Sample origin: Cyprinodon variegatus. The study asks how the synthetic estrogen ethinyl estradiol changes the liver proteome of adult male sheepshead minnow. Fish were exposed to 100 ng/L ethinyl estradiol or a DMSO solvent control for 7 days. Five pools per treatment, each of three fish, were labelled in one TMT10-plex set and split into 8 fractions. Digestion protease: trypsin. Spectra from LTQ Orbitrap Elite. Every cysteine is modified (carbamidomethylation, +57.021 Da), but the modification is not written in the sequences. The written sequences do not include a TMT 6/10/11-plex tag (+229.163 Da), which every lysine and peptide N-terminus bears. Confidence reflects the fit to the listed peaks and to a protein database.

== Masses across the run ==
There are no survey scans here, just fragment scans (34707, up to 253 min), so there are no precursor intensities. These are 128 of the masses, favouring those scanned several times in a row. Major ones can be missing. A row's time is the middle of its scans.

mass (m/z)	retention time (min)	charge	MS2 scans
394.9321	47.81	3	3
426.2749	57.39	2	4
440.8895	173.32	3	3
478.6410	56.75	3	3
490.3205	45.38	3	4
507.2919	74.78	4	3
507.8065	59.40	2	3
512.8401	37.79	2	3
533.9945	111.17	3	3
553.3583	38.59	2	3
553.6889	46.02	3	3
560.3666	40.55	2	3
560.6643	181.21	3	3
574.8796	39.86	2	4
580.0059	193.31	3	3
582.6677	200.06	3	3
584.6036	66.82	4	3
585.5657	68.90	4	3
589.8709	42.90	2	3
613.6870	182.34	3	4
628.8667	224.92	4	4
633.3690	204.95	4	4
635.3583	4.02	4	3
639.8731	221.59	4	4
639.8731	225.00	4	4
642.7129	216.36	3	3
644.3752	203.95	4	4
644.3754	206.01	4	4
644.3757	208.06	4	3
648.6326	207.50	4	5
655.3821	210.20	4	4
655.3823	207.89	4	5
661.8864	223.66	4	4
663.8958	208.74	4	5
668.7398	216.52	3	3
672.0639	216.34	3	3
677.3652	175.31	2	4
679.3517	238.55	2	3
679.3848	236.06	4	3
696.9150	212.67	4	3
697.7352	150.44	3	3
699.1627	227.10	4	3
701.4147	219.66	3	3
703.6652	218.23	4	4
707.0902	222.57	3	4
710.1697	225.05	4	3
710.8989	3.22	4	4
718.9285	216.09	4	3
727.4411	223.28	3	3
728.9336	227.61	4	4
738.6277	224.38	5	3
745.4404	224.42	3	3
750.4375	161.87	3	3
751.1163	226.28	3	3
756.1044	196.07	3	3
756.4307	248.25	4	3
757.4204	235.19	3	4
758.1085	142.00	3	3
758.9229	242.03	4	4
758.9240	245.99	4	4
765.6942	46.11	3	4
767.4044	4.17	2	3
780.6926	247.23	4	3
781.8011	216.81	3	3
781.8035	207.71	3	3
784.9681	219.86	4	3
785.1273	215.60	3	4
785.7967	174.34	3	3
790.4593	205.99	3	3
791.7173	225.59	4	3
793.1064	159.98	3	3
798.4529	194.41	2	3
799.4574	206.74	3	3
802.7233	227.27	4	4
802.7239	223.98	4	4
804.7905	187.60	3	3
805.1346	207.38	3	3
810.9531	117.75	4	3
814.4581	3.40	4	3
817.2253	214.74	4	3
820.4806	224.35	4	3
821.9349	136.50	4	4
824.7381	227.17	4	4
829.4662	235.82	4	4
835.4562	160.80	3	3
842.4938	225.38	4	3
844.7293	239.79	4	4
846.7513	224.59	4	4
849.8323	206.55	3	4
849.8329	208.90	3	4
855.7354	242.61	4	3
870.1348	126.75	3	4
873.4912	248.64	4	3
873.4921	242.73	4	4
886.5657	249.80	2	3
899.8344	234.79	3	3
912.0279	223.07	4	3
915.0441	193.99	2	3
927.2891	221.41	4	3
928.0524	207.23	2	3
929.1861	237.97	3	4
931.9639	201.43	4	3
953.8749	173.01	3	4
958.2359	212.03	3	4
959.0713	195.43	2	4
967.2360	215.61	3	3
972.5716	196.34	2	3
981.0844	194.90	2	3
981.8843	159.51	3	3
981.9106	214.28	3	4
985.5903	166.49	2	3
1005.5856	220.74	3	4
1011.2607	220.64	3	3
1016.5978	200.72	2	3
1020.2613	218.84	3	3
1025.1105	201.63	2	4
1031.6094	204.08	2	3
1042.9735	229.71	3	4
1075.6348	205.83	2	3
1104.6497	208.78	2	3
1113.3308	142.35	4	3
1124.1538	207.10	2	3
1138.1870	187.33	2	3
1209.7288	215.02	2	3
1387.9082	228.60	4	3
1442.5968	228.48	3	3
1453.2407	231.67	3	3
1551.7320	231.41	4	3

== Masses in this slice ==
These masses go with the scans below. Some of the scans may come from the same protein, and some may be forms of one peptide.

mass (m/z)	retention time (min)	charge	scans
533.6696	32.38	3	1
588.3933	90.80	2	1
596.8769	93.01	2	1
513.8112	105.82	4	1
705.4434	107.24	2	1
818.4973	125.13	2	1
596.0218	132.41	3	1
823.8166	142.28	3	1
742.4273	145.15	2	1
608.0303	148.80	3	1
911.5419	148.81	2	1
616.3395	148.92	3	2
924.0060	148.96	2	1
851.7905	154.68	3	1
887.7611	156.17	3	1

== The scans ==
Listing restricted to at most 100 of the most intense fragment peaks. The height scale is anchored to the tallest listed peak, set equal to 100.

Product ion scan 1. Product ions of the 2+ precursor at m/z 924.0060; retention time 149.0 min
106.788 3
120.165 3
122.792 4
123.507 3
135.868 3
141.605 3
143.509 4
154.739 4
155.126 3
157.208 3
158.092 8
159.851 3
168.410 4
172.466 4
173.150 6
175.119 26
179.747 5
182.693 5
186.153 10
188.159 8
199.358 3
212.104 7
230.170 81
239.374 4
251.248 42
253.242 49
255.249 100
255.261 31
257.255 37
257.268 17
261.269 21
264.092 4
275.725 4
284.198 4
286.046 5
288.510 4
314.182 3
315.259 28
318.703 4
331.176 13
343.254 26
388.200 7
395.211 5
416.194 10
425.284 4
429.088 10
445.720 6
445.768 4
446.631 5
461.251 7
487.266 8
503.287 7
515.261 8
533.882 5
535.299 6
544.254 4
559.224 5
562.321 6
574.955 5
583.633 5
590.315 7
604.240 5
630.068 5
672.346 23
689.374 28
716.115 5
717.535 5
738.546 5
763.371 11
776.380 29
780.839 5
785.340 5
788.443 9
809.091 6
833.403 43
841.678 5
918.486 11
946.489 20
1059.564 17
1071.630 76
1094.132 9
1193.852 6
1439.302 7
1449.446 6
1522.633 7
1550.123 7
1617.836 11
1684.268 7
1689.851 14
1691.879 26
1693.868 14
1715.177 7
Likeliest peptide: LCSADGILVPGGFGVR
ID confidence: 99%
Protein: CTP synthase (A0A3Q2FZT2)
What each peak is: 175.119: y1+, 535.299: y5+, 689.374: y7+, 788.443: y8+, 1071.630: y11+, 343.254: b1+, 503.287: b2+, 590.315: b3+, 776.380: b5+, 833.403: b6+, 946.489: b7+, 1059.564: b8+, 158.092: y1-NH3+, 314.182: y3-NH3+, 461.251: y4-NH3+, 672.346: y7-NH3+, 315.259: a1+, 562.321: a3+, 918.486: a7+, 212.104: int. PGG, 284.198: int. GIL, 416.194: int. PGGFG, 515.261: int. PGGFGV, 230.170: intact tag

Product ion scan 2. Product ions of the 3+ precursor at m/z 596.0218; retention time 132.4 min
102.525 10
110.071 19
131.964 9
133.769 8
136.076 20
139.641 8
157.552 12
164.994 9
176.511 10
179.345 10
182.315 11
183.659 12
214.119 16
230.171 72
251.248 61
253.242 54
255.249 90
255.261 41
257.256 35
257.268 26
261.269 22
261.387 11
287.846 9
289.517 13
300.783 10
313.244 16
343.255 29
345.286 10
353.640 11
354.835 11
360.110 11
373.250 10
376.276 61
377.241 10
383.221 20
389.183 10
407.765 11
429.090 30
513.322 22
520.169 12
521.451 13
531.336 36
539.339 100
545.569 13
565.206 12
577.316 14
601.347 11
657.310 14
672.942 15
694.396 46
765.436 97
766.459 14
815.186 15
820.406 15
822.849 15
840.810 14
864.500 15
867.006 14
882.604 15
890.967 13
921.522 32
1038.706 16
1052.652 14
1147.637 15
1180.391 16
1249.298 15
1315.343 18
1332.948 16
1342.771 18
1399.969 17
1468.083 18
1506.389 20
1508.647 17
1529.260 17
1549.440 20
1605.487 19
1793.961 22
Likeliest peptide: LTSYAVGVNIYK
ID confidence: 99%
Protein: Large ribosomal subunit protein mL54 (A0A3Q2FDR6)
What each peak is: 376.276: y1+, 539.339: y2+, 766.459: y4+, 1342.771: y10+, 343.255: b1+, 531.336: b3+, 694.396: b4+, 765.436: b5+, 864.500: b6+, 921.522: b7+, 513.322: b3-H2O+, 136.076: imm(Y), 230.171: intact tag

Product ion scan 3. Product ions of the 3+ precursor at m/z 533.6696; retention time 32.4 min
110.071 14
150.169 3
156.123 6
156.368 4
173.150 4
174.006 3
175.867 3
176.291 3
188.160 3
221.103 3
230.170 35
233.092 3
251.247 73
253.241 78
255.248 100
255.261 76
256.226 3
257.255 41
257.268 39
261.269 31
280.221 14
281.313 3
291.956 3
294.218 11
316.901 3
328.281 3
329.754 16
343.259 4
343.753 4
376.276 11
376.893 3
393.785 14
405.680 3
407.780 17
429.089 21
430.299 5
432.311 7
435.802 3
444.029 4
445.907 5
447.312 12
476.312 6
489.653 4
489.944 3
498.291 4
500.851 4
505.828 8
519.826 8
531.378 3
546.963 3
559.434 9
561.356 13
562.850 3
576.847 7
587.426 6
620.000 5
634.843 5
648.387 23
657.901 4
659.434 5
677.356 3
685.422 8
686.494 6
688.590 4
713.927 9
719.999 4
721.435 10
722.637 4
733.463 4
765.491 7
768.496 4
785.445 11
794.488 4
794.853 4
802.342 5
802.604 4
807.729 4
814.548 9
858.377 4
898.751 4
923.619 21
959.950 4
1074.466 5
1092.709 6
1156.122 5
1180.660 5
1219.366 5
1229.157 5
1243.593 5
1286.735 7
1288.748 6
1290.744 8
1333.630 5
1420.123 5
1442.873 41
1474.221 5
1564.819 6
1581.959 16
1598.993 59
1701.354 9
Likeliest peptide: KVQHSNAK
ID confidence: 90%
Protein: AP-2 complex subunit alpha (A0A3Q2DQA5)
What each peak is: 376.276: y1+, 447.312: y2+, 561.356: y3+, 648.387: y4+, 785.445: y5+, 587.426: b1+, 294.218: b1++, 686.494: b2+, 343.753: b2++, 814.548: b3+, 407.780: b3++, 476.312: b4++, 519.826: b5++, 576.847: b6++, 559.434: a1+, 1598.993: p+, 110.071: imm(H), 230.170: intact tag

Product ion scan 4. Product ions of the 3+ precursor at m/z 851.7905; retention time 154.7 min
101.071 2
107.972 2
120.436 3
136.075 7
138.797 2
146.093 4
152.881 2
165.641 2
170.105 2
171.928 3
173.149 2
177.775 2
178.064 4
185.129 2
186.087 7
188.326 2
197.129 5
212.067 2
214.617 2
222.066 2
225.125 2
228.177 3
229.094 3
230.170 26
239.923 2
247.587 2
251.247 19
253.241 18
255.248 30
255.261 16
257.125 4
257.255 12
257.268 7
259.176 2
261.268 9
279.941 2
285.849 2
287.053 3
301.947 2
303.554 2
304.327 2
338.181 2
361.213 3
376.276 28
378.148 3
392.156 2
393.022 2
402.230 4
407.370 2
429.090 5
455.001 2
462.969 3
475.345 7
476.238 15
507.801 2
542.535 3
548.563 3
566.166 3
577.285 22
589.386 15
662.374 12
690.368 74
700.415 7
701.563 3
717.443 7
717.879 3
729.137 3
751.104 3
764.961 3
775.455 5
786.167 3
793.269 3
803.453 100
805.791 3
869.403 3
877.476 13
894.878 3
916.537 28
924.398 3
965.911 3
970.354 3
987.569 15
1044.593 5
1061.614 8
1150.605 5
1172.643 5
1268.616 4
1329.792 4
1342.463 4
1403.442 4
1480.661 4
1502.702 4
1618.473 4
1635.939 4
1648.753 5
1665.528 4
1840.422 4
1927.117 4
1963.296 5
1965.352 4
Likeliest peptide: MDTLLIAGQINNYCQNVK
ID confidence: 99%
Protein: Eukaryotic translation initiation factor 3 subunit H (EIF3H, A0A3Q2EHE6)
What each peak is: 376.276: y1+, 475.345: y2+, 589.386: y3+, 717.443: y4+, 877.476: y5+, 1268.616: y8+, 361.213: b1+, 476.238: b2+, 577.285: b3+, 690.368: b4+, 803.453: b5+, 916.537: b6+, 987.569: b7+, 1044.593: b8+, 1172.643: b9+, 700.415: y4-NH3+, 662.374: a4+, 775.455: a5+, 185.129: int. IA, 186.087: int. GQ, 229.094: int. NN, 257.125: int. AGQ, 392.156: int. NNY, 101.071: imm(Q), 136.075: imm(Y), 230.170: intact tag

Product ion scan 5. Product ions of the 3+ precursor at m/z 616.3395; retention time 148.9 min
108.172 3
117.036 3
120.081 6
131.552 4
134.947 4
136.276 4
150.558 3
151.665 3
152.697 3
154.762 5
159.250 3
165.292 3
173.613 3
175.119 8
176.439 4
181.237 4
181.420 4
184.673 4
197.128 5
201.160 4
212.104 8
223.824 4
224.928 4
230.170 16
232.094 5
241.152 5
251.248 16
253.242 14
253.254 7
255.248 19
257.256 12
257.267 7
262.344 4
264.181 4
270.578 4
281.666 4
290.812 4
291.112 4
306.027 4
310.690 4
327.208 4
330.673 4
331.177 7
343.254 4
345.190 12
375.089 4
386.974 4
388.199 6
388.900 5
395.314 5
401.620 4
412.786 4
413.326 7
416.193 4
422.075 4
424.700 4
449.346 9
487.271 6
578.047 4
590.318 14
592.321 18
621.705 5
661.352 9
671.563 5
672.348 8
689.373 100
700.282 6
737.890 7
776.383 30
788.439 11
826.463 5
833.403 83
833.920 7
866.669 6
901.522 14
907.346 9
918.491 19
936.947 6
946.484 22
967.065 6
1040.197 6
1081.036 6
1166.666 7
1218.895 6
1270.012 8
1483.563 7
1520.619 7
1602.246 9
The same neutral mass as scan 1, in a different charge state and at about the same time. The peaks in common include that scan's b1+, b3+, b5+, b6+, b7+, y1+, y7+ and y8+.
Likeliest peptide: LCSADGILVPGGFGVR
ID confidence: 99%
Protein: CTP synthase (A0A3Q2FZT2)
What each peak is: 175.119: y1+, 592.321: y6+, 689.373: y7+, 345.190: y7++, 788.439: y8+, 901.522: y9+, 343.254: b1+, 590.318: b3+, 661.352: b4+, 776.383: b5+, 833.403: b6+, 946.484: b7+, 672.348: y7-NH3+, 918.491: a7+, 197.128: int. VP, 212.104: int. PGG, 416.193: int. PGGFG, 120.081: imm(F), 230.170: intact tag

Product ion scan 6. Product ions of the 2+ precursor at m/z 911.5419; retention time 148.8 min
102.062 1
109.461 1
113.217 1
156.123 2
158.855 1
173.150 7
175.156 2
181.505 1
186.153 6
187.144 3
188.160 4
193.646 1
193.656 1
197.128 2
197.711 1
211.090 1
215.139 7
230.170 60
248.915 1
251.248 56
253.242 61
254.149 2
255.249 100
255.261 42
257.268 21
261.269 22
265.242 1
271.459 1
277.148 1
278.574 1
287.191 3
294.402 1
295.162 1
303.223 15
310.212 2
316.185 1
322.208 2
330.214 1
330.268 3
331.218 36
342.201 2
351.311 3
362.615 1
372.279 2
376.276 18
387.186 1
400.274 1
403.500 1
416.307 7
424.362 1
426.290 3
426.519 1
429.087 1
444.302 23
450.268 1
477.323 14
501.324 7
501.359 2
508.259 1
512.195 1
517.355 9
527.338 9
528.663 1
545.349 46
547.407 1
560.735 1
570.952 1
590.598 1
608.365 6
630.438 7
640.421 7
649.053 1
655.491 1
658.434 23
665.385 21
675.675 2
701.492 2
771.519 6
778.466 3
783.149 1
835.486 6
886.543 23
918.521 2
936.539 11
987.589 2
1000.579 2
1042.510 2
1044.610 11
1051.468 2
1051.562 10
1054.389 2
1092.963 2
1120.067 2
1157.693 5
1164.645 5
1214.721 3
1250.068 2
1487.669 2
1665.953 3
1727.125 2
Likeliest peptide: TLTLLDTGIGMTK
ID confidence: 50%
Competing matches: TLTLIDTGIGMTK 50%
I/L variants: identical fragment masses.
Protein: Heat shock protein 90, alpha (cytosolic), class B member 1 (A0A3Q2DPU2)
What each peak is (best match): 376.276: y1+, 477.323: y2+, 608.365: y3+, 665.385: y4+, 778.466: y5+, 835.486: y6+, 936.539: y7+, 1051.562: y8+, 1164.645: y9+, 331.218: b1+, 444.302: b2+, 545.349: b3+, 658.434: b4+, 771.519: b5+, 886.543: b6+, 987.589: b7+, 1044.610: b8+, 1157.693: b9+, 1214.721: b10+, 918.521: y7-H2O+, 426.290: b2-H2O+, 527.338: b3-H2O+, 640.421: b4-H2O+, 303.223: a1+, 416.307: a2+, 517.355: a3+, 630.438: a4+, 342.201: int. LLD, 387.186: int. LDTG, 230.170: intact tag

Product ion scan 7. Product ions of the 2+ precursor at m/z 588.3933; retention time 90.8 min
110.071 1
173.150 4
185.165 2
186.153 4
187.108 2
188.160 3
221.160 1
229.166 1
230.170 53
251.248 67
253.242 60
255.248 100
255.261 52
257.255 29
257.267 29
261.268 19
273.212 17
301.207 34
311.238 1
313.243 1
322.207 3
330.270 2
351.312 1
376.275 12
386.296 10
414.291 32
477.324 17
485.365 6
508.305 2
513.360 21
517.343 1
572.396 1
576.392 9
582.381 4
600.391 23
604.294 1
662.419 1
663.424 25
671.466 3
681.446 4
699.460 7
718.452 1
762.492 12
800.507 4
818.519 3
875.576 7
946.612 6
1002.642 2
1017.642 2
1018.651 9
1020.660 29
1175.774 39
Likeliest peptide: ALVSVTK
ID confidence: 95%
Protein: Heat shock protein 90, alpha (cytosolic), class B member 1 (A0A3Q2DPU2)
What each peak is: 376.275: y1+, 477.324: y2+, 576.392: y3+, 663.424: y4+, 762.492: y5+, 875.576: y6+, 301.207: b1+, 414.291: b2+, 513.360: b3+, 600.391: b4+, 699.460: b5+, 800.507: b6+, 582.381: b4-H2O+, 681.446: b5-H2O+, 273.212: a1+, 386.296: a2+, 485.365: a3+, 572.396: a4+, 671.466: a5+, 1175.774: p+, 230.170: intact tag

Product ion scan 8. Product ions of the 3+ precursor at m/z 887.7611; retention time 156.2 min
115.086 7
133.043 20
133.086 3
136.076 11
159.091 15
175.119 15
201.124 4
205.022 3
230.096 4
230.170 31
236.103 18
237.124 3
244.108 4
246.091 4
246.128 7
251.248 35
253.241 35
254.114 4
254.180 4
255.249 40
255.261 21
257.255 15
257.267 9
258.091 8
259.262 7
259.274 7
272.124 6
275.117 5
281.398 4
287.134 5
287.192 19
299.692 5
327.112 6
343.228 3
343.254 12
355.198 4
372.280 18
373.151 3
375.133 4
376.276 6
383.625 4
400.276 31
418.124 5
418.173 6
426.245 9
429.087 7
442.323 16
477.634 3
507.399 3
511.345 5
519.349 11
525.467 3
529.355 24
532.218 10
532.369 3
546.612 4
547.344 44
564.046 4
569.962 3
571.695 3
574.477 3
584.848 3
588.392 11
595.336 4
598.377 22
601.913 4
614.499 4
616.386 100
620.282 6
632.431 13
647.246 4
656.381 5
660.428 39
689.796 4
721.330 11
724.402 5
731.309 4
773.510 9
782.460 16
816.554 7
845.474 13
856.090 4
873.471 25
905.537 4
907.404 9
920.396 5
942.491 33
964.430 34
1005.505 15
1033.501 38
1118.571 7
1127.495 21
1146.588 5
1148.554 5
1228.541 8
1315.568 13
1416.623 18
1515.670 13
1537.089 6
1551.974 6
Likeliest peptide: LVSSPCCIVTSTYGWTANMER
ID confidence: 99%
Protein: Heat shock protein 90, alpha (cytosolic), class B member 1 (A0A3Q2DPU2)
What each peak is: 175.119: y1+, 620.282: y5+, 721.330: y6+, 907.404: y7+, 964.430: y8+, 1127.495: y9+, 1228.541: y10+, 1315.568: y11+, 1416.623: y12+, 343.254: b1+, 442.323: b2+, 529.355: b3+, 616.386: b4+, 873.471: b6+, 1033.501: b7+, 1146.588: b8+, 287.134: y2-NH3+, 418.173: y3-NH3+, 532.218: y4-NH3+, 511.345: b3-H2O+, 598.377: b4-H2O+, 588.392: a4+, 845.474: a6+, 1005.505: a7+, 254.114: int. SSP-H2O, 272.124: int. SSP, 375.133: int. NME, 418.124: int. PCC, 133.043: imm(C(cam)), 136.076: imm(Y), 159.091: imm(W), 230.170: intact tag

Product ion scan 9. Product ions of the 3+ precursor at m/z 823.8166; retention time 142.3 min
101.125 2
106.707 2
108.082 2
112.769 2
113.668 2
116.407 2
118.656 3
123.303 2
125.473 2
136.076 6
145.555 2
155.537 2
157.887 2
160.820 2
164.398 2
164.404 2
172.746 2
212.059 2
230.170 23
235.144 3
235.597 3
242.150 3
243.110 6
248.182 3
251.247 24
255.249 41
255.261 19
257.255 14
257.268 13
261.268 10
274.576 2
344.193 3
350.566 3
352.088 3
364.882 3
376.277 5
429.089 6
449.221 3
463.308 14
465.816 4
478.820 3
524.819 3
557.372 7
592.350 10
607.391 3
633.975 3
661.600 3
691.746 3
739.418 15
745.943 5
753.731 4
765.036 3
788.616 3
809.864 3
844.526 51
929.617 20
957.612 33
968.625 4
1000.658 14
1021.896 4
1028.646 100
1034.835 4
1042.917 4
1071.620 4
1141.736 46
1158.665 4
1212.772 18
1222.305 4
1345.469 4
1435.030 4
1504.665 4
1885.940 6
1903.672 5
Likeliest peptide: KEQLAIAYNQLFESK
ID confidence: 99%
Protein: peptidylprolyl isomerase (A0A3Q2E8D5)
What each peak is: 376.277: y1+, 463.308: y2+, 592.350: y3+, 739.418: y4+, 844.526: b3+, 957.612: b4+, 1028.646: b5+, 1141.736: b6+, 1212.772: b7+, 929.617: a4+, 1000.658: a5+, 242.150: int. QL, 243.110: int. NQ, 136.076: imm(Y), 230.170: intact tag

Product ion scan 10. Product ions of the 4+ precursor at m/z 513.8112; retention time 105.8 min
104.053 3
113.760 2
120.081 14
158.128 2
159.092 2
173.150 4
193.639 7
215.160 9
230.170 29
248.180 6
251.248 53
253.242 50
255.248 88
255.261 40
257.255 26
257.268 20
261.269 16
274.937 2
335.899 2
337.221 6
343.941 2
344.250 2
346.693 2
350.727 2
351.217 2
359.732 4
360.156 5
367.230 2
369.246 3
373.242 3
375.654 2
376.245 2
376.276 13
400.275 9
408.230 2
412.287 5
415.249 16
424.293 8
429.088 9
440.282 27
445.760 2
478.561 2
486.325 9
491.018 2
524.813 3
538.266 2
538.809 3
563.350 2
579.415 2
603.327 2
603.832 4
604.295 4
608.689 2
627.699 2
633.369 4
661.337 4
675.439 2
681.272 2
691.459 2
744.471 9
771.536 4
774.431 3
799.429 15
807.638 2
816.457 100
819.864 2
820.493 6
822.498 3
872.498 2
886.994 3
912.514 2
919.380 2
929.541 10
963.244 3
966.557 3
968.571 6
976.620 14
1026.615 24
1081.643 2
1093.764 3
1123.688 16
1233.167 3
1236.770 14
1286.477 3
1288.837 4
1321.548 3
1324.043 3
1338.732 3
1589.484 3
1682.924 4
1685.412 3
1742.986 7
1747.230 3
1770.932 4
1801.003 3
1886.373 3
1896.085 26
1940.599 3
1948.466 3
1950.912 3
Likeliest peptide: RAPFDLFENKK
ID confidence: 99%
Protein: Heat shock protein 90, alpha (cytosolic), class B member 1 (A0A3Q2DPU2)
What each peak is: 376.276: y1+, 424.293: y3++, 976.620: y4+, 1123.688: y5+, 1236.770: y6+, 193.639: b1++, 351.217: b4++, 816.457: b5+, 929.541: b6+, 538.809: b7++, 603.327: b8++, 440.282: b2-NH3+, 799.429: b5-NH3+, 912.514: b6-NH3+, 1026.615: p++, 360.156: int. PFD, 120.081: imm(F), 230.170: intact tag

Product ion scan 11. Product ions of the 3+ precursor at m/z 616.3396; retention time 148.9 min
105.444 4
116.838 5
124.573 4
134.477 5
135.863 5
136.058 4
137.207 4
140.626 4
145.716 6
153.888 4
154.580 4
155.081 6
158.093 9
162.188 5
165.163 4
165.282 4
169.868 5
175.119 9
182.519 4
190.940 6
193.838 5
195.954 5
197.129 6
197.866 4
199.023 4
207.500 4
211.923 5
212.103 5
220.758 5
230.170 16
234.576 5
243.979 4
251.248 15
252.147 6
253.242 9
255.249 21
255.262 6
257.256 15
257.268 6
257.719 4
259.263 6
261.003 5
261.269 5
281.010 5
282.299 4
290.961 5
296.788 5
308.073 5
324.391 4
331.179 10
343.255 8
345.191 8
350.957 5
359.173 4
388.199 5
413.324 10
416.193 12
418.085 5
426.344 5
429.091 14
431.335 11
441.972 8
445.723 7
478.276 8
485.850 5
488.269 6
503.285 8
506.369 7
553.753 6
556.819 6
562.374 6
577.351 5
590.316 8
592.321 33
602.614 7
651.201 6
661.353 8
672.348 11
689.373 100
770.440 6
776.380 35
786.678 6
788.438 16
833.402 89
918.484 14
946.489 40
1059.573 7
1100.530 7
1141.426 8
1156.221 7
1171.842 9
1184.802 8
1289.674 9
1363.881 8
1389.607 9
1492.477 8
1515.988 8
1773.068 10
Same precursor as scan 5 and at about the same time. Shared peaks include that scan's b5+, b6+, b7+, y1+, y6+, y7+, y7++ and y8+.
Likeliest peptide: LCSADGILVPGGFGVR
ID confidence: 99%
Protein: CTP synthase (A0A3Q2FZT2)
What each peak is: 175.119: y1+, 478.276: y4+, 592.321: y6+, 689.373: y7+, 345.191: y7++, 788.438: y8+, 343.255: b1+, 503.285: b2+, 590.316: b3+, 661.353: b4+, 776.380: b5+, 833.402: b6+, 946.489: b7+, 1059.573: b8+, 158.093: y1-NH3+, 672.348: y7-NH3+, 155.081: int. PG, 197.129: int. VP, 212.103: int. PGG, 359.173: int. PGGF, 416.193: int. PGGFG, 230.170: intact tag

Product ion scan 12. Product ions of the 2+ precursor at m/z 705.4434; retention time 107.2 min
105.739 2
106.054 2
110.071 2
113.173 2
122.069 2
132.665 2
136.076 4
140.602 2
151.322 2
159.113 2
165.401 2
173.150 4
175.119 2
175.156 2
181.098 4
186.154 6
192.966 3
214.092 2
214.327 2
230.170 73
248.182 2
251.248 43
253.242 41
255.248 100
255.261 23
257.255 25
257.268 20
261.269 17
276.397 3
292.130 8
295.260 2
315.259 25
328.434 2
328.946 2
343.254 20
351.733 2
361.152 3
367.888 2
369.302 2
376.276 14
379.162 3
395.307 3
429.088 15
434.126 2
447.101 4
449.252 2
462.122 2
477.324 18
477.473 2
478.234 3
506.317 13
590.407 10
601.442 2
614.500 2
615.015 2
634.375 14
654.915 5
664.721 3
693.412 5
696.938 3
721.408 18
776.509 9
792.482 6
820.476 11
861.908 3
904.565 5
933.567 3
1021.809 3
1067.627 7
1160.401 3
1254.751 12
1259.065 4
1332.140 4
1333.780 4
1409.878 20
Likeliest peptide: IYQSVITK
ID confidence: 99%
Protein: CTP synthase (A0A3Q2FZT2)
What each peak is: 376.276: y1+, 477.324: y2+, 590.407: y3+, 776.509: y5+, 904.565: y6+, 1067.627: y7+, 343.254: b1+, 506.317: b2+, 634.375: b3+, 721.408: b4+, 820.476: b5+, 933.567: b6+, 315.259: a1+, 693.412: a4+, 792.482: a5+, 1409.878: p+, 361.152: int. YQS-H2O, 379.162: int. YQS, 136.076: imm(Y), 230.170: intact tag

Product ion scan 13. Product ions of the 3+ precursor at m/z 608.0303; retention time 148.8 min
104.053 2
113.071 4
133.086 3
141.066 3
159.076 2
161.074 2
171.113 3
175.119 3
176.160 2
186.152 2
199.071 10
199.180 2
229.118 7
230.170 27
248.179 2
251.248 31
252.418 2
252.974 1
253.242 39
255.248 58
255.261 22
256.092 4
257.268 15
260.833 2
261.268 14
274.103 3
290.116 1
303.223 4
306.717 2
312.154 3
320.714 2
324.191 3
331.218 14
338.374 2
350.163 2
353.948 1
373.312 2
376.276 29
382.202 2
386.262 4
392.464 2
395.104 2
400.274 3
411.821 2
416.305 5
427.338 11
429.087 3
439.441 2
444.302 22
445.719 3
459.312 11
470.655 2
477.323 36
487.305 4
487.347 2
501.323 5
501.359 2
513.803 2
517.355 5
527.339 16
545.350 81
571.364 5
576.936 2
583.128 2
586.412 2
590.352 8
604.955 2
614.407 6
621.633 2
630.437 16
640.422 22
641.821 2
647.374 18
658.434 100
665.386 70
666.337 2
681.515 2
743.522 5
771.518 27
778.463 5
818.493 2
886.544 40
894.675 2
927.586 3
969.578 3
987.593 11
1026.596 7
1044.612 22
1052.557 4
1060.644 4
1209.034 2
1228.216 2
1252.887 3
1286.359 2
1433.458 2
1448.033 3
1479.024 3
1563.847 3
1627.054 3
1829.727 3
Likeliest peptide: TLTLLDTGIGMTK
ID confidence: 50%
Competing matches: TLTLIDTGIGMTK 50%
I/L variants: identical fragment masses.
Protein: Heat shock protein 90, alpha (cytosolic), class B member 1 (A0A3Q2DPU2)
What each peak is (best match): 376.276: y1+, 477.323: y2+, 665.386: y4+, 778.463: y5+, 331.218: b1+, 444.302: b2+, 545.350: b3+, 658.434: b4+, 771.518: b5+, 886.544: b6+, 987.593: b7+, 1044.612: b8+, 459.312: y2-H2O+, 590.352: y3-H2O+, 647.374: y4-H2O+, 324.191: y4-H2O++, 527.339: b3-H2O+, 640.422: b4-H2O+, 969.578: b7-H2O+, 1026.596: b8-H2O+, 303.223: a1+, 416.305: a2+, 517.355: a3+, 630.437: a4+, 743.522: a5+, 141.066: int. TG-H2O, 159.076: int. TG, 171.113: int. GI, 229.118: int. LD, 256.092: int. DTG-H2O, 274.103: int. DTG, 290.116: int. GMT, 104.053: imm(M), 230.170: intact tag

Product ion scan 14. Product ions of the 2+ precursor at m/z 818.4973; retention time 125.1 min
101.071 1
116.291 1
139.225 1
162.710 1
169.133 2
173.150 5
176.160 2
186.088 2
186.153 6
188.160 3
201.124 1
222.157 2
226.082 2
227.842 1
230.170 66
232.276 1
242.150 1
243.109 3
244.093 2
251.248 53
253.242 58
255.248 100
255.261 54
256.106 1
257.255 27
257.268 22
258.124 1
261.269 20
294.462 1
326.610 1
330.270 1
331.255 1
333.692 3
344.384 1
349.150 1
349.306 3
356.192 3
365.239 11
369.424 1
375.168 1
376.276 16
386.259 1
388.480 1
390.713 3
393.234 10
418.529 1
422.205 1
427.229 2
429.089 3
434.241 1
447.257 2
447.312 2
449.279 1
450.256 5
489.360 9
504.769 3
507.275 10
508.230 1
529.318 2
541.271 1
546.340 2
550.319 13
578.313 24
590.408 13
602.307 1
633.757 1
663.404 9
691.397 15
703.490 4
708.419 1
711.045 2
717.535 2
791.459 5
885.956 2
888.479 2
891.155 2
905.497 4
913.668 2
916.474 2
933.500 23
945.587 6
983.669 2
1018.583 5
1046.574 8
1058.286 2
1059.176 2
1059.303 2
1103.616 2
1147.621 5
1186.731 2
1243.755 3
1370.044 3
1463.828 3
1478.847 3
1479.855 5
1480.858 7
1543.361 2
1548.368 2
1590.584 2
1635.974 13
Likeliest peptide: YGGALQNLTLK
ID confidence: 99%
Protein: AP-2 complex subunit alpha (A0A3Q2DQA5)
What each peak is: 376.276: y1+, 489.360: y2+, 590.408: y3+, 703.490: y4+, 945.587: y6+, 1186.731: y9+, 1243.755: y10+, 393.234: b1+, 450.256: b2+, 507.275: b3+, 578.313: b4+, 691.397: b5+, 933.500: b7+, 1046.574: b8+, 1147.621: b9+, 916.474: b7-NH3+, 365.239: a1+, 550.319: a4+, 663.404: a5+, 905.497: a7+, 1018.583: a8+, 1635.974: p+, 186.088: int. GGA, 242.150: int. GAL, 356.192: int. LQN, 427.229: int. ALQN, 101.071: imm(Q), 230.170: intact tag

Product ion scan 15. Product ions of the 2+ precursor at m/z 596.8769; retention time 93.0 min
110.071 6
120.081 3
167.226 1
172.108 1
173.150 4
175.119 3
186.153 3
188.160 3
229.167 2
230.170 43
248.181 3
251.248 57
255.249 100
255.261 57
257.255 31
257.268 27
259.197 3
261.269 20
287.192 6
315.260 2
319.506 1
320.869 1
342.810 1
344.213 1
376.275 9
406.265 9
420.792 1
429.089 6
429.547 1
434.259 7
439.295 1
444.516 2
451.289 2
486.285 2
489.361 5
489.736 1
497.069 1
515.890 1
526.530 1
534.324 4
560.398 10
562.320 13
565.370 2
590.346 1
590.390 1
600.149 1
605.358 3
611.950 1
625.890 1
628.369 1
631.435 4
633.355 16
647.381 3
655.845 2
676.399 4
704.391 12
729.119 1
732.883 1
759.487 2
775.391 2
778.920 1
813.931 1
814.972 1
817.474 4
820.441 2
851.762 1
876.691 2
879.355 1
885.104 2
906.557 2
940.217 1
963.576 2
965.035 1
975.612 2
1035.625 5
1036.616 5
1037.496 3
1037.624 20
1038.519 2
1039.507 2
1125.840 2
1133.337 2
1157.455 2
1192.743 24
Likeliest peptide: GFQAALK
ID confidence: 99%
Protein: hydroxymethylglutaryl-CoA lyase (A0A3Q2CNW6)
What each peak is: 376.275: y1+, 489.361: y2+, 560.398: y3+, 631.435: y4+, 759.487: y5+, 906.557: y6+, 287.192: b1+, 434.259: b2+, 562.320: b3+, 633.355: b4+, 704.391: b5+, 817.474: b6+, 259.197: a1+, 406.265: a2+, 534.324: a3+, 605.358: a4+, 676.399: a5+, 1192.743: p+, 120.081: imm(F), 230.170: intact tag

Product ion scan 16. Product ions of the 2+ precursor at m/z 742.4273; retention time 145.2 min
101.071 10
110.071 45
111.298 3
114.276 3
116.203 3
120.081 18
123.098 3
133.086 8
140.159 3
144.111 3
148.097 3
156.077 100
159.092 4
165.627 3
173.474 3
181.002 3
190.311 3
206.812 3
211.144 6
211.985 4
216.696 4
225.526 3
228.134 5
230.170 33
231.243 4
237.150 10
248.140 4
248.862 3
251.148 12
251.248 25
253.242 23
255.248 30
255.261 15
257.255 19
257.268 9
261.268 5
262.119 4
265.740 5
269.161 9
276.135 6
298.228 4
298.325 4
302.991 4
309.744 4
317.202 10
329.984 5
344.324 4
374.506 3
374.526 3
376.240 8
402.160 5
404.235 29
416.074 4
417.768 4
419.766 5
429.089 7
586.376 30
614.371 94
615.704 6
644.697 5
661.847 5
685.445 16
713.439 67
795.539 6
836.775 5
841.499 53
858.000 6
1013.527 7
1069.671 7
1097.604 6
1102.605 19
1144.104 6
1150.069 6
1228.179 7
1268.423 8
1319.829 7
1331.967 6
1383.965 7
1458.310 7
Likeliest peptide: SSPLVQFNLLH
ID confidence: 99%
Protein: AP-2 complex subunit alpha (A0A3Q2DQA5)
What each peak is: 156.077: y1+, 269.161: y2+, 317.202: b1+, 404.235: b2+, 614.371: b4+, 713.439: b5+, 841.499: b6+, 1102.605: b8+, 251.148: y2-H2O+, 376.240: a2+, 586.376: a4+, 685.445: a5+, 211.144: int. PL, 228.134: int. VQ, 248.140: int. QF-CO, 262.119: int. FN, 276.135: int. QF, 101.071: imm(Q), 110.071: imm(H), 120.081: imm(F), 230.170: intact tag

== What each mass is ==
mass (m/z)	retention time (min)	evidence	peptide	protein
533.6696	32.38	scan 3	KVQHSNAK	AP-2 complex subunit alpha (A0A3Q2DQA5)
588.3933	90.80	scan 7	ALVSVTK	Heat shock protein 90, alpha (cytosolic), class B member 1 (A0A3Q2DPU2)
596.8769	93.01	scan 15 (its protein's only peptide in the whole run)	GFQAALK	hydroxymethylglutaryl-CoA lyase (A0A3Q2CNW6) (rests on one peptide)
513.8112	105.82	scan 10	RAPFDLFENKK	Heat shock protein 90, alpha (cytosolic), class B member 1 (A0A3Q2DPU2)
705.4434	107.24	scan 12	IYQSVITK	CTP synthase (A0A3Q2FZT2)
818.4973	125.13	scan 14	YGGALQNLTLK	AP-2 complex subunit alpha (A0A3Q2DQA5)
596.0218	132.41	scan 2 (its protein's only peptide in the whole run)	LTSYAVGVNIYK	Large ribosomal subunit protein mL54 (A0A3Q2FDR6) (rests on one peptide)
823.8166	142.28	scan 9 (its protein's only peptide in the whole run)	KEQLAIAYNQLFESK	peptidylprolyl isomerase (A0A3Q2E8D5) (rests on one peptide)
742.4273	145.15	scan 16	SSPLVQFNLLH	AP-2 complex subunit alpha (A0A3Q2DQA5)
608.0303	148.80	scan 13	TLTLLDTGIGMTK (I or L uncertain)	Heat shock protein 90, alpha (cytosolic), class B member 1 (A0A3Q2DPU2)
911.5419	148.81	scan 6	TLTLLDTGIGMTK (I or L uncertain)	Heat shock protein 90, alpha (cytosolic), class B member 1 (A0A3Q2DPU2)
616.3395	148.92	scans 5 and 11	LCSADGILVPGGFGVR	CTP synthase (A0A3Q2FZT2)
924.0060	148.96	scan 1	LCSADGILVPGGFGVR	CTP synthase (A0A3Q2FZT2)
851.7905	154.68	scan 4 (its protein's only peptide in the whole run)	MDTLLIAGQINNYCQNVK	EIF3H (rests on one peptide)
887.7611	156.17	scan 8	LVSSPCCIVTSTYGWTANMER	Heat shock protein 90, alpha (cytosolic), class B member 1 (A0A3Q2DPU2)

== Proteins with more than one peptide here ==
- Scans 1, 5, 11 and 12: 2 peptides of CTP synthase (A0A3Q2FZT2). These scans cover residues 93-100 and 358-373 of its 423 residues.
- Scans 3, 14 and 16: 3 peptides of AP-2 complex subunit alpha (A0A3Q2DQA5). These scans cover residues 299-306, 517-527 and 831-841 of its 948 residues.
- Scans 6, 7, 8, 10 and 13: 4 peptides of Heat shock protein 90, alpha (cytosolic), class B member 1 (A0A3Q2DPU2). These scans cover residues 82-94, 337-347, 531-537 and 583-603 of its 724 residues.